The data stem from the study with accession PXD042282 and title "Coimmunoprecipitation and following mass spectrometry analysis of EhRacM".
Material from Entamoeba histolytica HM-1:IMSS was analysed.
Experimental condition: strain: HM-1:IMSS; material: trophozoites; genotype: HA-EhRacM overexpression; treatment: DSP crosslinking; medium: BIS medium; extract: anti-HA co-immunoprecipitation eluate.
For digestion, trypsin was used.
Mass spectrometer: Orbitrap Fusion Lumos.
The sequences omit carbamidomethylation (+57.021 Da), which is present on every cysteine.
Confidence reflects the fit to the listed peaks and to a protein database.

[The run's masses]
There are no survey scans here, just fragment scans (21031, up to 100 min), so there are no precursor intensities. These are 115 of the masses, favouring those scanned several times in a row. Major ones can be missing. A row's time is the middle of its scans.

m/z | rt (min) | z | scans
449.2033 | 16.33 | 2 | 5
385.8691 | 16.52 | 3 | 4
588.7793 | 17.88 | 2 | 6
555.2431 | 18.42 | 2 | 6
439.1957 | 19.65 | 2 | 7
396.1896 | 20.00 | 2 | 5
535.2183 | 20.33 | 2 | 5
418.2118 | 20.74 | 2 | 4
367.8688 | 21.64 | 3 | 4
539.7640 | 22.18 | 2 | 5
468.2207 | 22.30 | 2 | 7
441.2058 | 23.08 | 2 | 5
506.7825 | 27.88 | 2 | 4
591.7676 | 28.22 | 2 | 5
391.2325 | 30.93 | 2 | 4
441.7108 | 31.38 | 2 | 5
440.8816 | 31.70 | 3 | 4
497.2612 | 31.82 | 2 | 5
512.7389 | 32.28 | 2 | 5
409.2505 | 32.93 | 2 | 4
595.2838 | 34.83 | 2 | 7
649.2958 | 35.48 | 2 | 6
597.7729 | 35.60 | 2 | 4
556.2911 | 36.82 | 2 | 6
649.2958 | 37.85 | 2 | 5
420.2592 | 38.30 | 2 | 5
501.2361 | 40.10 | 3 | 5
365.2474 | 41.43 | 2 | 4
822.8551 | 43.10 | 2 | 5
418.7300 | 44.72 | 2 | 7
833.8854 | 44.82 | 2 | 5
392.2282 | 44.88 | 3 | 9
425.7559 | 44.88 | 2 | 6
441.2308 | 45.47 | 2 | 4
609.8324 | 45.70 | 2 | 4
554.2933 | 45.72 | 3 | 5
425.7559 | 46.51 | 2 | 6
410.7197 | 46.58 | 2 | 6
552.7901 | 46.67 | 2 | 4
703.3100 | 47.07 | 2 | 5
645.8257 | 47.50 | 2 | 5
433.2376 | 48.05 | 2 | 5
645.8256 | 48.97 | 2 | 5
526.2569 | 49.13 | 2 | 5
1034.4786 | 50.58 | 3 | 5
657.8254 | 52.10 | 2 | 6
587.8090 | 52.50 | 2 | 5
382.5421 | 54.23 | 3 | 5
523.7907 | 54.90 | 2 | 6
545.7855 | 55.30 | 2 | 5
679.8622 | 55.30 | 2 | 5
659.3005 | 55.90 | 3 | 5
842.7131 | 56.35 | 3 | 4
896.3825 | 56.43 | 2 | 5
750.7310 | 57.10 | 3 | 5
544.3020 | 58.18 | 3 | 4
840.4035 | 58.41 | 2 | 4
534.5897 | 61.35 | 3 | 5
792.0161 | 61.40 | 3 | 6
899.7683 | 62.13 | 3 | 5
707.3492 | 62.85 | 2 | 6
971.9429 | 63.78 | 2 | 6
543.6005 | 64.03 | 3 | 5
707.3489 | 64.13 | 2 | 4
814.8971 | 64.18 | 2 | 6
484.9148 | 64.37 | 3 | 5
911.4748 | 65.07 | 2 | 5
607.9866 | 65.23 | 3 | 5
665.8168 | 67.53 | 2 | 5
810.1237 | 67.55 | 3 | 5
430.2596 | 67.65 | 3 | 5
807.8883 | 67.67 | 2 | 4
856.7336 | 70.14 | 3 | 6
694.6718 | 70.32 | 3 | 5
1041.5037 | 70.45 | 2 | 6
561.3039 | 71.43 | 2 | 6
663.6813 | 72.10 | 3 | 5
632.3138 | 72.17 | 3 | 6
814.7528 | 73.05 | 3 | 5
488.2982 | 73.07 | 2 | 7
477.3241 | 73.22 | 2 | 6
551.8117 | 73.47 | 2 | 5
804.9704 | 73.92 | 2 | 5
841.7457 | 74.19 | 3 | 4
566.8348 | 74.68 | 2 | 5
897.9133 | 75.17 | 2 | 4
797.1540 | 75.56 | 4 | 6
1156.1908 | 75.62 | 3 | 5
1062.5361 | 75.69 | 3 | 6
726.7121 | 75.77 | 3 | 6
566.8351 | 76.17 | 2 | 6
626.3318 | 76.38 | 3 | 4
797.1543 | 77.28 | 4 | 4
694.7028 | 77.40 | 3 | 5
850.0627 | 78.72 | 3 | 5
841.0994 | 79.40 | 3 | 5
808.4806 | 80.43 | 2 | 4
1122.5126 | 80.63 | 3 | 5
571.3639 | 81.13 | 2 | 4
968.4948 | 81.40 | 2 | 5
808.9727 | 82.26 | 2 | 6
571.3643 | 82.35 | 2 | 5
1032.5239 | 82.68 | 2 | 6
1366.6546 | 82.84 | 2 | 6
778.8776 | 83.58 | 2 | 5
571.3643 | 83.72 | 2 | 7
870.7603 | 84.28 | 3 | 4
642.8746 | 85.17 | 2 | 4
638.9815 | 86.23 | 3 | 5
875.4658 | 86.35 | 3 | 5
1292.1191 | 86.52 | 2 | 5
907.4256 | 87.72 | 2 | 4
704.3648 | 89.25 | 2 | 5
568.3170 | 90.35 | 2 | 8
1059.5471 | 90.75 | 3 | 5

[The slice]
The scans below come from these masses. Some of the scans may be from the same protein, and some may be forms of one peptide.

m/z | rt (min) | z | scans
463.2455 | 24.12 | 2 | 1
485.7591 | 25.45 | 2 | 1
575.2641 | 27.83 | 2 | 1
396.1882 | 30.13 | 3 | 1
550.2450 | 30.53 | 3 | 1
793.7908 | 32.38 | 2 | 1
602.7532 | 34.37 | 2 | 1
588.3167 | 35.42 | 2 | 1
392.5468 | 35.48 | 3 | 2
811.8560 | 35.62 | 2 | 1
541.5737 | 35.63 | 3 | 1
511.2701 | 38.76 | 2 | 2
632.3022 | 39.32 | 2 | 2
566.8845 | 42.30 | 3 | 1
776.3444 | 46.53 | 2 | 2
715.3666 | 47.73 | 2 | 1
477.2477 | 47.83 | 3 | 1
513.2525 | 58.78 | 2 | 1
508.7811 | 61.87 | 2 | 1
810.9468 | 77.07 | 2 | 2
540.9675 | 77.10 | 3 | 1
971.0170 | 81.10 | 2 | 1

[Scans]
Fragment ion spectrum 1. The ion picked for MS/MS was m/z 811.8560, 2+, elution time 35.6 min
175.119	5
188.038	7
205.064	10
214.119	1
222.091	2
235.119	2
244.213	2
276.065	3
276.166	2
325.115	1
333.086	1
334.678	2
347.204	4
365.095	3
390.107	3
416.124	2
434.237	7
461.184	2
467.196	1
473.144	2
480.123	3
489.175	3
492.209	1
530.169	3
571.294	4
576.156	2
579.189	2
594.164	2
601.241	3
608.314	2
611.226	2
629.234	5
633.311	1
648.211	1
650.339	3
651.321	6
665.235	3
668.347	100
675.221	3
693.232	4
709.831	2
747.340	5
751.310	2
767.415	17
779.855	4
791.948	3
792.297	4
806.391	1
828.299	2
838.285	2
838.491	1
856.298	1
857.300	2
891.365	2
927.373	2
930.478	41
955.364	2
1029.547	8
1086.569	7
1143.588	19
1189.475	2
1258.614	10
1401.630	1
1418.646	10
Suggested sequence: GM(ox)CDGGVYVPHSATR - 0.99
Source protein: 60S ribosomal protein L5, putative (EHI_006860, C4LU56)
What each peak is:
y1 175.119
y2 276.166
y3 347.204
y4 434.237
y5 571.294
y6 668.347
y7 767.415
y8 930.478
y9 1029.547
y10 1086.569
y11 1143.588
y12 1258.614
y13 1418.646
y13^2 709.831
b2 205.064
b3 365.095
b4 480.123
b6 594.164
b7 693.232
b8 856.298
b9 955.364
b11 1189.475
y6-H2O 650.339
y6-NH3 651.321
y13-NH3 1401.630
b4-CH4SO 416.124
b5-CH4SO 473.144
b6-CH4SO 530.169
b6-H2O 576.156
b7-CH4SO 629.234
b7-H2O 675.221
b8-CH4SO 792.297
b8-H2O 838.285
b9-CH4SO 891.365
a7 665.235
a8 828.299
a9 927.373
prec-CH4SO^2 779.855
internal GGV 214.119
internal PH 235.119
internal CD 276.065
internal CDG 333.086
internal CDGG 390.107

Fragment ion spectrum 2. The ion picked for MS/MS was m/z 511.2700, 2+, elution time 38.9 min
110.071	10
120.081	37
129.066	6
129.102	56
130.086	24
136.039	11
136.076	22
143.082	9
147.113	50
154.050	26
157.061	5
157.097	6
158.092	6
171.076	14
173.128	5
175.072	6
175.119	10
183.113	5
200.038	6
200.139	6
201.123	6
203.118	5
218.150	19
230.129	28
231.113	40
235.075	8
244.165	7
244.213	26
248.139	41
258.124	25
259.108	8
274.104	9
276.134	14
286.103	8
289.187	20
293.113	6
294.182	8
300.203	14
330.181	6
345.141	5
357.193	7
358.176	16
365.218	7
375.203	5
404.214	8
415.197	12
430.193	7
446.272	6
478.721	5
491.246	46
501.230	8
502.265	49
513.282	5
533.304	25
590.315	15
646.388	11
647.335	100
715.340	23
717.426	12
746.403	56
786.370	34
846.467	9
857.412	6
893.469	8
Suggested sequence: QFVGVSDAAK - 0.99
Source protein: 60S ribosomal protein L5, putative (EHI_006860, C4LU56)
What each peak is:
y1 147.113
y2 218.150
y3 289.187
y4 404.214
y5 491.246
y6 590.315
y7 647.335
y8 746.403
y9 893.469
b2 276.134
b3 375.203
y1-H2O 129.102
y1-NH3 130.086
y2-H2O 200.139
y2-NH3 201.123
b2-H2O 258.124
b2-NH3 259.108
b3-H2O 357.193
b3-NH3 358.176
b4-NH3 415.197
b5-H2O 513.282
b7-H2O 715.340
b9-H2O 857.412
a2 248.139
prec-H2O^2 502.265
internal AA 143.082
internal VG 157.097
internal SDA 274.104
internal SDAA 345.141
immonium F 120.081

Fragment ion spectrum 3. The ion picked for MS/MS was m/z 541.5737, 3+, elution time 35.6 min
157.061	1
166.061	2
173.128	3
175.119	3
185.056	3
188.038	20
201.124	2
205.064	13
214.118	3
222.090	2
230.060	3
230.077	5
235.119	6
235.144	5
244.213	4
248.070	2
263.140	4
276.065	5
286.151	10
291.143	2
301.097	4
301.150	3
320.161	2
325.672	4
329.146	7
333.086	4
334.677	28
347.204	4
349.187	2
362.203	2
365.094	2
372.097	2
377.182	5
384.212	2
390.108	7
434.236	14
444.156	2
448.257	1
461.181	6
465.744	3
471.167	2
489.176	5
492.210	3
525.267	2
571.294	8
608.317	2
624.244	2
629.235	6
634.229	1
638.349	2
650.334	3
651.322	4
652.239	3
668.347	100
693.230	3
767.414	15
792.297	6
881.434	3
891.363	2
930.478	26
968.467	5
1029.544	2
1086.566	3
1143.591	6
The same neutral mass as scan 1, in a different charge state and at about the same time. Shared peaks include scan 1's y4, y5, y6, y7, y8, y9, y10 and y11.
Suggested sequence: GM(ox)CDGGVYVPHSATR - 0.99
Source protein: 60S ribosomal protein L5, putative (EHI_006860, C4LU56)
What each peak is:
y1 175.119
y3 347.204
y4 434.236
y5 571.294
y5^2 286.151
y6 668.347
y6^2 334.677
y7 767.414
y7^2 384.212
y8 930.478
y8^2 465.744
y9 1029.544
y10 1086.566
y11 1143.591
b2 205.064
b3 365.094
b7 693.230
y6-H2O 650.334
y6-NH3 651.322
y6-H2O^2 325.672
b3-CH4SO 301.097
b7-CH4SO 629.235
b8-CH4SO 792.297
b9-CH4SO 891.363
internal GGV 214.118
internal DGG 230.077
internal PH 235.119
internal VY-CO 235.144
internal CD-CO 248.070
internal VY 263.140
internal CD 276.065
internal GVY 320.161
internal DGGV 329.146
internal CDG 333.086
internal GGVY 377.182
internal CDGG 390.108

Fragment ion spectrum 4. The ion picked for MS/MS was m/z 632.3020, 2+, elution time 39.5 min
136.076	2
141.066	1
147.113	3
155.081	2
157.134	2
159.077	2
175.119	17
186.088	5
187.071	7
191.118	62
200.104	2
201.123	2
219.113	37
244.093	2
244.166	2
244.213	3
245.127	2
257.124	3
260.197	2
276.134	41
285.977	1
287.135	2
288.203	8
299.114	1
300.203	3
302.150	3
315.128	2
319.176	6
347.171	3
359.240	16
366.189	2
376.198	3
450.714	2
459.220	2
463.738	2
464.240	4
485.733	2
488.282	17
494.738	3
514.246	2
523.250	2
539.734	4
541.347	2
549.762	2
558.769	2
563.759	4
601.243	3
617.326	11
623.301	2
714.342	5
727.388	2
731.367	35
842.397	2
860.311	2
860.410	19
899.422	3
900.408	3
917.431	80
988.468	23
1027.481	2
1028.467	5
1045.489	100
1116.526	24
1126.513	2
Suggested sequence: FAGAGENEEALR - 0.99
Source protein: 60S ribosomal protein L5, putative (EHI_006860, C4LU56)
What each peak is:
y1 175.119
y2 288.203
y3 359.240
y4 488.282
y5 617.326
y6 731.367
y6^2 366.189
y7 860.410
y8 917.431
y8^2 459.220
y9 988.468
y9^2 494.738
y10 1045.489
y10^2 523.250
y11 1116.526
y11^2 558.769
b2 219.113
b3 276.134
b4 347.171
y6-NH3 714.342
y7-H2O 842.397
y8-H2O 899.422
y8-NH3 900.408
y9-H2O^2 485.733
y10-H2O 1027.481
y10-NH3 1028.467
y10-H2O^2 514.246
y11-H2O^2 549.762
a2 191.118
a4 319.176
prec-H2O^2 623.301
internal GE-CO 159.077
internal GAG 186.088
internal GE 187.071
internal AGA 200.104
internal EN 244.093
internal AGAG 257.124
internal GAGE 315.128

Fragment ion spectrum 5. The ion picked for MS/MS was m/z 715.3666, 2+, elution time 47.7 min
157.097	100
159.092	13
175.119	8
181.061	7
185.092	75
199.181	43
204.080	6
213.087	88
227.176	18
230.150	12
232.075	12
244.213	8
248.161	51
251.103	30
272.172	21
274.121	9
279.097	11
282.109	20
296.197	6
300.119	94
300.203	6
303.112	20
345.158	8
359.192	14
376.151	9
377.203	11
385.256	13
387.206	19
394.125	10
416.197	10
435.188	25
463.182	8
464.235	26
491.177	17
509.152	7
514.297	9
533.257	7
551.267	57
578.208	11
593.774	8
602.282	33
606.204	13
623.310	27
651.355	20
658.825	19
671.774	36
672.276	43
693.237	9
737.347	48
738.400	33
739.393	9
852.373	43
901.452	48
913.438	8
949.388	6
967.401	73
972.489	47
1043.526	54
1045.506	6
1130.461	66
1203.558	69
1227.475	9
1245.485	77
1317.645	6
Suggested sequence: ILCAAYSHELPR - 0.99
Source protein: 60S ribosomal protein L5, putative (EHI_006860, C4LU56)
What each peak is:
y1 175.119
y2 272.172
y3 385.256
y4 514.297
y5 651.355
y7 901.452
y8 972.489
y9 1043.526
y10 1203.558
y10^2 602.282
y11^2 658.825
b2 227.176
b3 387.206
y10-NH3^2 593.774
a2 199.181
internal CAA 303.112
internal LCA 345.158
internal LCAA 416.197
Further peaks fit a co-eluting peptide: SPDYDDWSSETK [z=2] - b2 185.092, y2 248.161, b3 300.119, y3 377.203, b4 463.182, y4 464.235, y5 551.267, b5 578.208, b6 693.237, y6 737.347, y7 852.373, y8 967.401, y9 1130.461, y10 1245.485

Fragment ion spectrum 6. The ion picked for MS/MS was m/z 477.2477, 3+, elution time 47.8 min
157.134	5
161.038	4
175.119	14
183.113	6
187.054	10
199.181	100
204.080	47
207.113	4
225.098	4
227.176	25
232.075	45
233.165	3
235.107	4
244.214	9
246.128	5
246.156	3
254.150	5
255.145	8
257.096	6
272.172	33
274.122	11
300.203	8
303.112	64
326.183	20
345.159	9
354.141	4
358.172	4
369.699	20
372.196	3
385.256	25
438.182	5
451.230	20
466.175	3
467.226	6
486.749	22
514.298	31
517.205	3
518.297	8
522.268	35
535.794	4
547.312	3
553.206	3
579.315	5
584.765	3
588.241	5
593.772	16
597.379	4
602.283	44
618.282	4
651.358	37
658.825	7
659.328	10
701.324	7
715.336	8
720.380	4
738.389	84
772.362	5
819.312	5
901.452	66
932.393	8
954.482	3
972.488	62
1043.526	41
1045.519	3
Same neutral mass as scan 5, in a different charge state and at about the same time. The peaks in common include that scan's y3, y4, y5, y7, y8, y9, y10^2 and y11^2.
Suggested sequence: ILCAAYSHELPR - 0.99
Source protein: 60S ribosomal protein L5, putative (EHI_006860, C4LU56)
What each peak is:
y1 175.119
y2 272.172
y3 385.256
y4 514.298
y5 651.358
y5^2 326.183
y6 738.389
y6^2 369.699
y7 901.452
y7^2 451.230
y8 972.488
y8^2 486.749
y9 1043.526
y9^2 522.268
y10^2 602.283
y11^2 658.825
b2 227.176
y2-NH3 255.145
y6-H2O 720.380
y8-H2O 954.482
y10-NH3^2 593.772
a2 199.181
internal CA-CO 204.080
internal AY-CO 207.113
internal SH 225.098
internal CA 232.075
internal AY 235.107
internal LC-CO 246.128
internal LC 274.122
internal CAA 303.112
internal LCA 345.159
internal SHE 354.141
internal CAAY 466.175
internal SHEL 467.226
internal YSHE 517.205
y11^2 isotope 659.328

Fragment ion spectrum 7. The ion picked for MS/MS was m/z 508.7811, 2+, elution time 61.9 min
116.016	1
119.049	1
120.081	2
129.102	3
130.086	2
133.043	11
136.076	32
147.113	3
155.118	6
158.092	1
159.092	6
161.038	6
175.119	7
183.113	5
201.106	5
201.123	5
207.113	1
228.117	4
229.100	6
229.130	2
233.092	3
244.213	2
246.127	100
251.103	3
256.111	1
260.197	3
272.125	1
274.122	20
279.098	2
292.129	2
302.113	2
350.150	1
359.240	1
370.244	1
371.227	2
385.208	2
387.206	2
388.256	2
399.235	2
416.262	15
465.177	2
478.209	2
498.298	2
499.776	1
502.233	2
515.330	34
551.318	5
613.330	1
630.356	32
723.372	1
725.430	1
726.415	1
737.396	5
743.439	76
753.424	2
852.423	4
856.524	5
Suggested sequence: CILDVGLAR - 0.99
Source protein: 60S ribosomal protein L5, putative (EHI_006860, C4LU56)
What each peak is:
y1 175.119
y3 359.240
y4 416.262
y5 515.330
y6 630.356
y7 743.439
y8 856.524
b2 274.122
b3 387.206
b4 502.233
y1-NH3 158.092
y2-NH3 229.130
y4-NH3 399.235
y5-NH3 498.298
y6-NH3 613.330
y7-H2O 725.430
y7-NH3 726.415
b2-H2O 256.111
a1 133.043
a2 246.127
prec-H2O^2 499.776
internal DVG 272.125
internal LDVG 385.208

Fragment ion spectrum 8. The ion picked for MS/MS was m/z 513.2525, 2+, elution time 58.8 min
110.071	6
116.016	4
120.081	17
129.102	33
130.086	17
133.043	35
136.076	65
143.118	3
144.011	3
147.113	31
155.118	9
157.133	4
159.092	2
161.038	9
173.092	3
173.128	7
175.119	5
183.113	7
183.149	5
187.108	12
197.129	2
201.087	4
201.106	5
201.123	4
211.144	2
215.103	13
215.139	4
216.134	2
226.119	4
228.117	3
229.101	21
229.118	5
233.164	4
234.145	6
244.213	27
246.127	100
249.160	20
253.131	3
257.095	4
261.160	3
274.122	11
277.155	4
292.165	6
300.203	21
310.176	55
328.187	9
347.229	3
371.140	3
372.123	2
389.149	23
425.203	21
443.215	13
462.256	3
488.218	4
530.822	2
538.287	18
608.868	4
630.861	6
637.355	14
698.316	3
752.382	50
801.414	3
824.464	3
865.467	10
Suggested sequence: CLDVLDYK - 0.99
Source protein: Gal/GalNAc lectin heavy subunit, putative (EHI_046650, C4M7A1)
What each peak is:
y1 147.113
y2 310.176
y3 425.203
y4 538.287
y5 637.355
y6 752.382
y7 865.467
b2 274.122
b3 389.149
b4 488.218
y1-H2O 129.102
y1-NH3 130.086
y2-H2O 292.165
b3-H2O 371.140
b6-H2O 698.316
a1 133.043
a2 246.127
internal DV-CO 187.108
internal LD-CO 201.123
internal DV 215.103
internal LD 229.118
internal LDV 328.187
internal DVLD 443.215
immonium Y 136.076

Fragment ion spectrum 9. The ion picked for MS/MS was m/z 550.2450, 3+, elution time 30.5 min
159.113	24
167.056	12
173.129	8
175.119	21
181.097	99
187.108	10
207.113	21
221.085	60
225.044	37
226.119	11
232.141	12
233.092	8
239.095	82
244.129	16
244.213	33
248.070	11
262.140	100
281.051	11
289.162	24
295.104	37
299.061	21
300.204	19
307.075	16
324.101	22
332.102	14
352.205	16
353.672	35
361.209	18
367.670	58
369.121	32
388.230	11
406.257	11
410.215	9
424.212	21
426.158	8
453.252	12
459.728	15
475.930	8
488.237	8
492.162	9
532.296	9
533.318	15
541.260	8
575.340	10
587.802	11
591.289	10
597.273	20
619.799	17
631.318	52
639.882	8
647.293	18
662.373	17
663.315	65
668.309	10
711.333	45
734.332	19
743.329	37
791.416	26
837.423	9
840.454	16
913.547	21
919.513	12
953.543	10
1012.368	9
Suggested sequence: YCSGM(ox)DKESTLVDK - 0.99
Source protein: Gal/GalNAc lectin heavy subunit, putative (EHI_046650, C4M7A1)
What each peak is:
y2 262.140
y3 361.209
y5 575.340
y6 662.373
y7 791.416
y8 919.513
y10^2 591.289
y11^2 619.799
y12^2 663.315
y13^2 743.329
b2 324.101
y2-H2O 244.129
y11-CH4SO^2 587.802
y12-CH4SO^2 631.318
y13-CH4SO^2 711.333
y13-H2O^2 734.332

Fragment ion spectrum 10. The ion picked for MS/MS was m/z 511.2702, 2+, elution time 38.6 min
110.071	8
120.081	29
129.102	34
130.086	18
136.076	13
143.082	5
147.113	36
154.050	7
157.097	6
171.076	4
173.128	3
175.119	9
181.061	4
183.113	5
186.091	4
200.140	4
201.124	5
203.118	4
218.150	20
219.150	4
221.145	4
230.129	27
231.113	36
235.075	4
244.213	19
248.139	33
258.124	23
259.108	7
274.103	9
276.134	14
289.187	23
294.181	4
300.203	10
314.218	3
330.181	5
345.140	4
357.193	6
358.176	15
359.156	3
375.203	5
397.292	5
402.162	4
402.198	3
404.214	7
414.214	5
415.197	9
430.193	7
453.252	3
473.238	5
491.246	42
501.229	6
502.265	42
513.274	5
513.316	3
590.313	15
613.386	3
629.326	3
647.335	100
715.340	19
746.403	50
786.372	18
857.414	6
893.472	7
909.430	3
Same precursor as scan 2 and at about the same time. Shared peaks include that scan's y2, y3, y4, y5, y6, y7, y8 and y9.
Suggested sequence: QFVGVSDAAK - 0.99
Source protein: 60S ribosomal protein L5, putative (EHI_006860, C4LU56)
What each peak is:
y1 147.113
y2 218.150
y3 289.187
y4 404.214
y5 491.246
y6 590.313
y7 647.335
y8 746.403
y9 893.472
b2 276.134
b3 375.203
y1-H2O 129.102
y1-NH3 130.086
y2-H2O 200.140
y2-NH3 201.124
y5-H2O 473.238
y7-H2O 629.326
b2-H2O 258.124
b2-NH3 259.108
b3-H2O 357.193
b3-NH3 358.176
b4-H2O 414.214
b4-NH3 415.197
b7-H2O 715.340
b8-H2O 786.372
b9-H2O 857.414
a2 248.139
prec-H2O^2 502.265
internal AA 143.082
internal VG 157.097
internal SDA 274.103
internal SDAA 345.140
internal GVSD 359.156
immonium F 120.081

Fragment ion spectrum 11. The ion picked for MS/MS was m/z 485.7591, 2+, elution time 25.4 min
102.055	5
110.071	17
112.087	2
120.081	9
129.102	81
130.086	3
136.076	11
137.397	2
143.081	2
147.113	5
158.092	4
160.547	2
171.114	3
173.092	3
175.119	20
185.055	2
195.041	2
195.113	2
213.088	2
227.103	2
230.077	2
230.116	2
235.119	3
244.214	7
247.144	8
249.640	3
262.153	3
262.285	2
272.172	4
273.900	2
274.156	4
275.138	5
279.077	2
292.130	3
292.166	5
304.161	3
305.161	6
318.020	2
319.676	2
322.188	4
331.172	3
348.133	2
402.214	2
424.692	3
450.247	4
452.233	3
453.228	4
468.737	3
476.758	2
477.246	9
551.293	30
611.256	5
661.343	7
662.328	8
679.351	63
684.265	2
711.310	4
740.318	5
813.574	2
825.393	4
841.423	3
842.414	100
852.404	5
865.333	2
Suggested sequence: KYQTQFR - 0.99
Source protein: 60S ribosomal protein L5, putative (EHI_006860, C4LU56)
What each peak is:
y1 175.119
y2 322.188
y3 450.247
y4 551.293
y5 679.351
y6 842.414
b2 292.166
y1-NH3 158.092
y2-NH3 305.161
y5-H2O 661.343
y5-NH3 662.328
y5-H2O^2 331.172
y6-NH3 825.393
b2-H2O 274.156
b2-NH3 275.138
b3-H2O 402.214
prec-H2O^2 476.758
prec-NH3^2 477.246
internal QT 230.116
internal YQ 292.130
immonium R-NH3 112.087
immonium F 120.081
immonium Y 136.076

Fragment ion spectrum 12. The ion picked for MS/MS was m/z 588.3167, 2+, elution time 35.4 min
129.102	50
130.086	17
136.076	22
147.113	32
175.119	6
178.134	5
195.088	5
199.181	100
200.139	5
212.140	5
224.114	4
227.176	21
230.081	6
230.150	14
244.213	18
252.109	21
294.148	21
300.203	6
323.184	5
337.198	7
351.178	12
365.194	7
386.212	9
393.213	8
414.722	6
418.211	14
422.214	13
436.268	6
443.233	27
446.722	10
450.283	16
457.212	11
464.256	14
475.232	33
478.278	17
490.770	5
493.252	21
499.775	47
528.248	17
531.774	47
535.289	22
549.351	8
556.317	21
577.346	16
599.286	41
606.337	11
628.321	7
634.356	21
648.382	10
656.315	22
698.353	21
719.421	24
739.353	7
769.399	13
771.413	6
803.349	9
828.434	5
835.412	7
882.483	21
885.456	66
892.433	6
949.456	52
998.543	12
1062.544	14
Suggested sequence: ILGGHVAAYM(ox)K - 0.99
Source protein: 60S ribosomal protein L5, putative (EHI_006860, C4LU56)
What each peak is:
y1 147.113
y2 294.148
y3 457.212
y4 528.248
y5 599.286
y6 698.353
y7 835.412
y7^2 418.211
y8 892.433
y8^2 446.722
y9 949.456
y9^2 475.232
y10 1062.544
y10^2 531.774
b2 227.176
b5 478.278
b6 577.346
b7 648.382
b8 719.421
b9 882.483
y1-H2O 129.102
y1-NH3 130.086
y2-CH4SO 230.150
y3-CH4SO 393.213
y5-CH4SO 535.289
y6-CH4SO 634.356
y7-CH4SO 771.413
y7-CH4SO^2 386.212
y8-CH4SO 828.434
y8-CH4SO^2 414.722
y9-CH4SO 885.456
y9-CH4SO^2 443.233
y10-CH4SO 998.543
y10-CH4SO^2 499.775
a2 199.181
a5 450.283
a6 549.351
prec-CH4SO^2 556.317
internal GH 195.088
internal GGH 252.109
internal GGHV 351.178
internal LGGH 365.194
immonium Y 136.076

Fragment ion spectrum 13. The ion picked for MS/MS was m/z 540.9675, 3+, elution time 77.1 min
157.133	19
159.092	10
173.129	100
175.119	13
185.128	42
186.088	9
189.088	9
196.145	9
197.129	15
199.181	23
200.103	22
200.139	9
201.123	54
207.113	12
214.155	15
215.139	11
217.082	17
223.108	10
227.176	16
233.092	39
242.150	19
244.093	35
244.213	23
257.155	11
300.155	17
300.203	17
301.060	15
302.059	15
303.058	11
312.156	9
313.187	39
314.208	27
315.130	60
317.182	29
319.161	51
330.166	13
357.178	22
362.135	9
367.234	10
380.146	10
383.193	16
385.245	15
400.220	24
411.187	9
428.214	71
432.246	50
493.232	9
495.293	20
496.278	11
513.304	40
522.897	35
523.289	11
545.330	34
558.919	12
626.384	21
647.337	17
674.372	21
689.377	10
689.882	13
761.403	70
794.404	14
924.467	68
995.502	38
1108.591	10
Suggested sequence: TVIAQIAYSEIIGDK - 0.99
Source protein: 60S ribosomal protein L5, putative (EHI_006860, C4LU56)
What each peak is:
y3 319.161
y4 432.246
y5 545.330
y6 674.372
y7 761.403
y8 924.467
y9 995.502
y10 1108.591
b2 201.123
b3 314.208
b4 385.245
b5 513.304
b6 626.384
b4-H2O 367.234
b5-H2O 495.293
b5-NH3 496.278
a2 173.129
internal IA-CO 157.133
internal IA 185.128
internal SE-CO 189.088
internal II-CO 199.181
internal AQ 200.103
internal QI-CO 214.155
internal SE 217.082
internal II 227.176
internal QI 242.150
internal SEI-H2O 312.156
internal IAQ 313.187
internal SEI 330.166
internal YSE-H2O 362.135
internal YSE 380.146
internal YSEI 493.232

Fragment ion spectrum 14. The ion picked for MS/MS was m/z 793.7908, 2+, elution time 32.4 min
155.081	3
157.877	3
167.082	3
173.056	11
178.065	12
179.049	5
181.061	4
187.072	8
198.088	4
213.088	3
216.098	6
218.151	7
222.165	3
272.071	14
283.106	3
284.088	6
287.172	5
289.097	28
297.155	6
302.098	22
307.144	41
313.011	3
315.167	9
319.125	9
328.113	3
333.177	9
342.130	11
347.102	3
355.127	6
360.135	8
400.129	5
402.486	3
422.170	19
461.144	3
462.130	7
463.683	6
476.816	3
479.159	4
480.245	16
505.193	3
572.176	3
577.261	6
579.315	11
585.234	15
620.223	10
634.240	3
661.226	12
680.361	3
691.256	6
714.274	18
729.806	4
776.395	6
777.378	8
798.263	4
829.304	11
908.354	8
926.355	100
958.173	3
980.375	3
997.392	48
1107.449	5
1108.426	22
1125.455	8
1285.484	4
Suggested sequence: DGECQAPDEYDCK - 0.99
Source protein: Gal/GalNAc lectin heavy subunit, putative (EHI_046650, C4M7A1)
What each peak is:
y2 307.144
y3 422.170
y4 585.234
y5 714.274
y6 829.304
y7 926.355
y7^2 463.683
y8 997.392
y9 1125.455
y10 1285.484
b2 173.056
b3 302.098
b4 462.130
b6 661.226
y7-H2O 908.354
y8-NH3 980.375
y9-H2O 1107.449
y9-NH3 1108.426
y10-H2O^2 634.240
b3-H2O 284.088
b5-H2O 572.176
internal GE 187.072
internal PD 213.088
internal CQ 289.097
internal QAP 297.155
internal PDE 342.130
internal GEC 347.102
internal CQA 360.135
internal PDEY 505.193
internal PDEYD 620.223

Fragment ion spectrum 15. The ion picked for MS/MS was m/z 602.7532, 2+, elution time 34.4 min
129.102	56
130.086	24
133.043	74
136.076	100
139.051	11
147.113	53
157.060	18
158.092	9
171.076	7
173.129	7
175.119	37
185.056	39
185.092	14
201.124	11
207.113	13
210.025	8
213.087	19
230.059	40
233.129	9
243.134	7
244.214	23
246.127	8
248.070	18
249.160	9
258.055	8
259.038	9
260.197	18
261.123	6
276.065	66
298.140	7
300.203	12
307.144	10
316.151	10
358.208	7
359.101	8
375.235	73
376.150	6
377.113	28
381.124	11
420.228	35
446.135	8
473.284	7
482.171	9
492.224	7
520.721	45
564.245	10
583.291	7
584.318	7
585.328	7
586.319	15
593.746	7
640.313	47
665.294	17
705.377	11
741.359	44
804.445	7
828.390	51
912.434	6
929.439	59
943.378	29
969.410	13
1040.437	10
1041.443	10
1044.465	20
Suggested sequence: CDTSTGYCIK - 0.99
Source protein: Gal/GalNAc lectin heavy subunit, putative (EHI_046650, C4M7A1)
What each peak is:
y1 147.113
y2 260.197
y3 420.228
y4 583.291
y5 640.313
y6 741.359
y7 828.390
y8 929.439
y9 1044.465
b2 276.065
b3 377.113
y1-H2O 129.102
y1-NH3 130.086
b2-H2O 258.055
b3-H2O 359.101
b4-H2O 446.135
a1 133.043
a2 248.070
prec-H2O^2 593.746
internal GYC 381.124
internal TGYC 482.171
immonium Y 136.076
Further peaks fit a co-eluting peptide: YPDYTEQCK [z=2] - b2 261.123, y2 307.144, b3 376.150, y4 564.245, y5 665.294, y7 943.378, y8 1040.437

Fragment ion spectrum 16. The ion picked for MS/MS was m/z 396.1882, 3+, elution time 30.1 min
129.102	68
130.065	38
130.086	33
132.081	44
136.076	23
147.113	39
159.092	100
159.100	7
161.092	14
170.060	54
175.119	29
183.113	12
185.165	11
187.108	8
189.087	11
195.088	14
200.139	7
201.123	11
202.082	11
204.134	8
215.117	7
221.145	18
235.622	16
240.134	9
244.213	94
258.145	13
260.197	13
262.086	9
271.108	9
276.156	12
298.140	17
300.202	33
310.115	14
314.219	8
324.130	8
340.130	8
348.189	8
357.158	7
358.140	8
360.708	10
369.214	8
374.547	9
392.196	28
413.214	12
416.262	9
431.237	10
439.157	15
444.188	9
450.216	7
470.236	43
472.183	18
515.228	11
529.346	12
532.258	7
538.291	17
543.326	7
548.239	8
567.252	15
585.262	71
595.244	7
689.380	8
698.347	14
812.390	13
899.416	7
Suggested sequence: WTSNIDGHEK - 0.99
Source protein: Gal/GalNAc lectin heavy subunit, putative (EHI_046650, C4M7A1)
What each peak is:
y1 147.113
y2 276.156
y3 413.214
y4 470.236
y4^2 235.622
y5 585.262
y6 698.347
y7 812.390
y8 899.416
y8^2 450.216
y1-H2O 129.102
y1-NH3 130.086
y2-H2O 258.145
y5-H2O 567.252
b3-H2O 357.158
b4-NH3 472.183
internal DGH 310.115
internal GHE 324.130
internal DGHE 439.157
immonium W 159.092

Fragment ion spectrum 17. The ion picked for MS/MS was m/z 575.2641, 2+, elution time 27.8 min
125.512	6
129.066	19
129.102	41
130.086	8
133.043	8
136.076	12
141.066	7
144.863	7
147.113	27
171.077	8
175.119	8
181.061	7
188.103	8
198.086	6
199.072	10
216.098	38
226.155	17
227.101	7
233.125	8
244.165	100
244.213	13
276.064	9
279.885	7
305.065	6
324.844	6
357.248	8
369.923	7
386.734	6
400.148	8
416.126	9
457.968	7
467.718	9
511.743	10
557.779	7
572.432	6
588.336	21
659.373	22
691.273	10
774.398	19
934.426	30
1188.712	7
Suggested sequence: TNCDASGSIPK - 0.99
Source protein: Gal/GalNAc lectin heavy subunit, putative (EHI_046650, C4M7A1)
What each peak is:
y1 147.113
y2 244.165
y3 357.248
y6 588.336
y7 659.373
y8 774.398
y9 934.426
y9^2 467.718
b2 216.098
y1-H2O 129.102
y1-NH3 130.086
y2-H2O 226.155
b2-H2O 198.086
b2-NH3 199.072
a2 188.103
internal CD 276.064
immonium C(cam) 133.043

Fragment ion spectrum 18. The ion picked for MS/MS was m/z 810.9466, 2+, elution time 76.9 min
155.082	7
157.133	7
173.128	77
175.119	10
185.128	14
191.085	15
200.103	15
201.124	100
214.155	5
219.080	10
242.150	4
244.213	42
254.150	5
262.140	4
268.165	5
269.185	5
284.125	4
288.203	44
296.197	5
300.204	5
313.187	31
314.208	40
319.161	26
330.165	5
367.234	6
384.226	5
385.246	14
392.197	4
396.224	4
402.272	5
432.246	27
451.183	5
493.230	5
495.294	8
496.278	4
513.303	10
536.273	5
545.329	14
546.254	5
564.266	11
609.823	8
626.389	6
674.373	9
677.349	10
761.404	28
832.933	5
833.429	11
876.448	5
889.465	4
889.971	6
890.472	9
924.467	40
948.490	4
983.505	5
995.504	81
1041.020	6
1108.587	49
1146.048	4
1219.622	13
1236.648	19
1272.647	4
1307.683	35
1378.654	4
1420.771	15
The same neutral mass as scan 13, at another charge and at about the same time. Recurring here: scan 13's y3, y4, y5, y6, y7, y8, y9 and y10.
Suggested sequence: TVIAQIAYSEIIGDK - 0.99
Source protein: 60S ribosomal protein L5, putative (EHI_006860, C4LU56)
What each peak is:
y2 262.140
y3 319.161
y4 432.246
y5 545.329
y6 674.373
y7 761.404
y8 924.467
y9 995.504
y10 1108.587
y11 1236.648
y12 1307.683
y13 1420.771
b2 201.124
b3 314.208
b4 385.246
b5 513.303
b6 626.389
y11-NH3 1219.622
y11-H2O^2 609.823
b3-H2O 296.197
b4-H2O 367.234
b5-H2O 495.294
b5-NH3 496.278
a2 173.128
internal IA-CO 157.133
internal IA 185.128
internal AQ 200.103
internal QI-CO 214.155
internal QI 242.150
internal IAQ 313.187
internal SEI 330.165
internal AQIA 384.226
internal AYSE 451.183
internal YSEI 493.230

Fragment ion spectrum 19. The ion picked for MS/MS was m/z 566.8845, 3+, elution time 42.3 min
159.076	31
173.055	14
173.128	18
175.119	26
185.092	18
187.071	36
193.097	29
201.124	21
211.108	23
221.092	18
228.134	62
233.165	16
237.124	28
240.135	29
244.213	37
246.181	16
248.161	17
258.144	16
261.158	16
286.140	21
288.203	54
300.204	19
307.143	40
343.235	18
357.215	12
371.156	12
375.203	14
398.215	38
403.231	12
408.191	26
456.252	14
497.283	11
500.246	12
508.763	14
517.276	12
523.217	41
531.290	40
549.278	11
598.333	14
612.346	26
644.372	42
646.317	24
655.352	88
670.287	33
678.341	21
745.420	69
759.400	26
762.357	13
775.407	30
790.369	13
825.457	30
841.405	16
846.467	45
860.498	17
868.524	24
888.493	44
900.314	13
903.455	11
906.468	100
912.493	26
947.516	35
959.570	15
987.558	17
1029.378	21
Suggested sequence: DGSCHIDDEFDCTK - 0.90
Source protein: Gal/GalNAc lectin heavy subunit, putative (EHI_046650, C4M7A1)
What each peak is:
y2 248.161
y3 408.191
y4 523.217
y5 670.287
b2 173.055
b8 900.314
Further peaks fit a co-eluting peptide: GETTTIQDLR [z=2] - y1 175.119, b2 187.071, y2 288.203, y3 403.231, y4 531.290, y5 644.372, y6 745.420, y7 846.467, y8 947.516

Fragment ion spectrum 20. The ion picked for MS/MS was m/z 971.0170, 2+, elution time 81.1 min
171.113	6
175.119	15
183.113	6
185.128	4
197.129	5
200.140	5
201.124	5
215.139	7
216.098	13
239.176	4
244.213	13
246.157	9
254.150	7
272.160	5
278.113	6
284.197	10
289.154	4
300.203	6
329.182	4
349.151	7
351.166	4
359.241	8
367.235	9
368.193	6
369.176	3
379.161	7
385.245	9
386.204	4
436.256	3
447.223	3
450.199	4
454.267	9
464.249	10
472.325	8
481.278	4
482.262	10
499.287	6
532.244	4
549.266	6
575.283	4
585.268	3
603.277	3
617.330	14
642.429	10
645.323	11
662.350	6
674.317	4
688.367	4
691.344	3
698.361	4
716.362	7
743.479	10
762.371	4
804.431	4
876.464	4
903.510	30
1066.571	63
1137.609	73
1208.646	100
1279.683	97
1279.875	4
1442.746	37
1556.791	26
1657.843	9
Suggested sequence: LGLTNYAAAYCTGLLLAR - 0.99
Source protein: 60S ribosomal protein L5, putative (EHI_006860, C4LU56)
What each peak is:
y1 175.119
y2 246.157
y3 359.241
y4 472.325
y6 642.429
y7 743.479
y8 903.510
y9 1066.571
y10 1137.609
y11 1208.646
y12 1279.683
y13 1442.746
y14 1556.791
y15 1657.843
b2 171.113
b3 284.197
b4 385.245
b5 499.287
b6 662.350
b8 804.431
b4-H2O 367.235
b5-H2O 481.278
b5-NH3 482.262
b6-NH3 645.323
b7-NH3 716.362
internal LA 185.128
internal LT-H2O 197.129
internal LT 215.139
internal TN 216.098
internal GLT-H2O 254.150
internal GLT 272.160
internal NY 278.113
internal LTN 329.182
internal NYA 349.151
internal TNY 379.161
internal GLTN 386.204
internal TNYA 450.199

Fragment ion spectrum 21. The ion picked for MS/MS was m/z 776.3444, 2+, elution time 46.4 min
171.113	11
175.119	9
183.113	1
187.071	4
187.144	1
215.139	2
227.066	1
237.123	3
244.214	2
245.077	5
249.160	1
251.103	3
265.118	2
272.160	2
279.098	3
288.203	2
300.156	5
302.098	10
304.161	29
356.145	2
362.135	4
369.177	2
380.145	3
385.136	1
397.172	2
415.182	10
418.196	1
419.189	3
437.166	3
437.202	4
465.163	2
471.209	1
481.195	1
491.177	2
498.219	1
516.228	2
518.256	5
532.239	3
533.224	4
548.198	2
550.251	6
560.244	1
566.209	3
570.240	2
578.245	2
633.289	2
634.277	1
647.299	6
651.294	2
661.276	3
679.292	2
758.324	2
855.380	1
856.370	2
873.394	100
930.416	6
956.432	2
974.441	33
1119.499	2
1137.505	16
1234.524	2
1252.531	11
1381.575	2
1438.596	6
Suggested sequence: LGEDYTPEEVDER - 0.99
Source protein: 60S ribosomal protein L5, putative (EHI_006860, C4LU56)
What each peak is:
y1 175.119
y2 304.161
y3 419.189
y4 518.256
y5 647.299
y7 873.394
y7^2 437.202
y8 974.441
y9 1137.505
y10 1252.531
y11 1381.575
y12 1438.596
b2 171.113
b3 300.156
b4 415.182
b5 578.245
b6 679.292
y7-H2O 855.380
y7-NH3 856.370
y8-H2O 956.432
y9-H2O 1119.499
y10-H2O 1234.524
b4-H2O 397.172
b6-H2O 661.276
a3 272.160
a5 550.251
a6 651.294
internal GE 187.071
internal ED-H2O 227.066
internal YT-CO 237.123
internal ED 245.077
internal DY-CO 251.103
internal YT 265.118
internal DY 279.098
internal GED 302.098
internal PEE 356.145
internal DYT-H2O 362.135
internal DYT 380.145
internal GEDY 465.163
internal PEEVD 570.240

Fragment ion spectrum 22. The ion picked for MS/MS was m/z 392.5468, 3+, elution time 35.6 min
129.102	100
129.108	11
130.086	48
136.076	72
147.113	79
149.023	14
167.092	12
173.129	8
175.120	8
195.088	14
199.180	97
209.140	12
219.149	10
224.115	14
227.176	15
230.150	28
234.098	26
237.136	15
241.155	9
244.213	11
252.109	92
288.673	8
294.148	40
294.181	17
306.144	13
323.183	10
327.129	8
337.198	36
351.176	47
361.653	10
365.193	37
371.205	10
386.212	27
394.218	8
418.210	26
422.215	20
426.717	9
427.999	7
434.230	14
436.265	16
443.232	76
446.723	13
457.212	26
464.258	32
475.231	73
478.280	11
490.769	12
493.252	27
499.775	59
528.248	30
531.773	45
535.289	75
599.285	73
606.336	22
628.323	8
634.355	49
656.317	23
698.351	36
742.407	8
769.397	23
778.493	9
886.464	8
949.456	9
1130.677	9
The same neutral mass as scan 12, at another charge and at about the same time. The peaks in common include scan 12's y4, y5, y6, y7^2, y8^2, y9, y9^2 and y10^2.
Suggested sequence: ILGGHVAAYM(ox)K - 0.99
Source protein: 60S ribosomal protein L5, putative (EHI_006860, C4LU56)
What each peak is:
y1 147.113
y2 294.148
y3 457.212
y4 528.248
y5 599.285
y6 698.351
y7^2 418.210
y8^2 446.723
y9 949.456
y9^2 475.231
y10^2 531.773
b2 227.176
b5 478.280
y1-H2O 129.102
y1-NH3 130.086
y2-CH4SO 230.150
y5-CH4SO 535.289
y6-CH4SO 634.355
y7-CH4SO^2 386.212
y9-CH4SO^2 443.232
y10-CH4SO^2 499.775
a2 199.180
internal GGH 252.109
internal AAY 306.144
internal GGHV 351.176
internal LGGH 365.193
immonium Y 136.076

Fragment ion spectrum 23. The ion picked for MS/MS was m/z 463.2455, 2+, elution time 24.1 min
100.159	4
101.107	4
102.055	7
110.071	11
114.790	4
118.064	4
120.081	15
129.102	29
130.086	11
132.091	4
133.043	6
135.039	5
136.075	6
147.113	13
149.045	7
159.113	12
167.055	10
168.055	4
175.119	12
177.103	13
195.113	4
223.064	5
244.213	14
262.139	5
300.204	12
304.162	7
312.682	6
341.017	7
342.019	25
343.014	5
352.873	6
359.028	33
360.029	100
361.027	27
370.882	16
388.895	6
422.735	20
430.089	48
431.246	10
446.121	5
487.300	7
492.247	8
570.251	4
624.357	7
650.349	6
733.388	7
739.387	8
Suggested sequence: KM(ox)IFQDK - 0.65
Source protein: 60S ribosomal protein L5, putative (EHI_006860, C4LU56), if the peptide is right
What each peak is:
y1 147.113
y2 262.139
y5 650.349
y1-H2O 129.102
y1-NH3 130.086
y6-CH4SO 733.388
a1 101.107
prec-CH4SO^2 431.246
immonium F 120.081

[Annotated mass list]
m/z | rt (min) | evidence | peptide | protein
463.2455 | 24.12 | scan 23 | KM(ox)IFQDK (uncertain) | 60S ribosomal protein L5, putative (C4LU56), if the peptide is right
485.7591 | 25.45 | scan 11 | KYQTQFR | 60S ribosomal protein L5, putative (C4LU56)
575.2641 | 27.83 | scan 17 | TNCDASGSIPK | Gal/GalNAc lectin heavy subunit, putative (C4M7A1)
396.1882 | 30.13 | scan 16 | WTSNIDGHEK | Gal/GalNAc lectin heavy subunit, putative (C4M7A1)
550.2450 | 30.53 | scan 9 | YCSGM(ox)DKESTLVDK | Gal/GalNAc lectin heavy subunit, putative (C4M7A1)
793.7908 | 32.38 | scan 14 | DGECQAPDEYDCK | Gal/GalNAc lectin heavy subunit, putative (C4M7A1)
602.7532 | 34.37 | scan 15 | CDTSTGYCIK | Gal/GalNAc lectin heavy subunit, putative (C4M7A1)
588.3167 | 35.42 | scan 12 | ILGGHVAAYM(ox)K | 60S ribosomal protein L5, putative (C4LU56)
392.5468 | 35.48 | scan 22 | ILGGHVAAYM(ox)K | 60S ribosomal protein L5, putative (C4LU56)
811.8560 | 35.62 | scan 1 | GM(ox)CDGGVYVPHSATR | 60S ribosomal protein L5, putative (C4LU56)
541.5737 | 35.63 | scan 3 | GM(ox)CDGGVYVPHSATR | 60S ribosomal protein L5, putative (C4LU56)
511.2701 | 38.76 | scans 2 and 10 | QFVGVSDAAK | 60S ribosomal protein L5, putative (C4LU56)
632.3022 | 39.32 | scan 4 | FAGAGENEEALR | 60S ribosomal protein L5, putative (C4LU56)
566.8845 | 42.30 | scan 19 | DGSCHIDDEFDCTK | Gal/GalNAc lectin heavy subunit, putative (C4M7A1)
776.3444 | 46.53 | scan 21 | LGEDYTPEEVDER | 60S ribosomal protein L5, putative (C4LU56)
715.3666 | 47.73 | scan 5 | ILCAAYSHELPR | 60S ribosomal protein L5, putative (C4LU56)
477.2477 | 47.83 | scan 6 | ILCAAYSHELPR | 60S ribosomal protein L5, putative (C4LU56)
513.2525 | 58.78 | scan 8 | CLDVLDYK | Gal/GalNAc lectin heavy subunit, putative (C4M7A1)
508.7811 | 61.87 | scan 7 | CILDVGLAR | 60S ribosomal protein L5, putative (C4LU56)
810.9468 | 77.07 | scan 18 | TVIAQIAYSEIIGDK | 60S ribosomal protein L5, putative (C4LU56)
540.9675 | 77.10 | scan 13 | TVIAQIAYSEIIGDK | 60S ribosomal protein L5, putative (C4LU56)
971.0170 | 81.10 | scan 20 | LGLTNYAAAYCTGLLLAR | 60S ribosomal protein L5, putative (C4LU56)

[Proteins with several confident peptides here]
- Scans 1, 2, 3, 4, 5, 6, 7, 10, 11, 12, 13, 18, 20, 21 and 22: 10 peptides of 60S ribosomal protein L5, putative (EHI_006860, C4LU56). These scans cover residues 15-21, 59-85, 90-107, 118-140, 145-153, 166-192 and 195-205 of its 286 residues. Scan 23 may belong here too.
- Scans 8, 9, 14, 15, 16, 17 and 19: 7 peptides of Gal/GalNAc lectin heavy subunit, putative (EHI_046650, C4M7A1). These scans cover residues 728-740, 814-827, 835-842, 869-882, 951-961, 987-996 and 1034-1043 of its 1207 residues.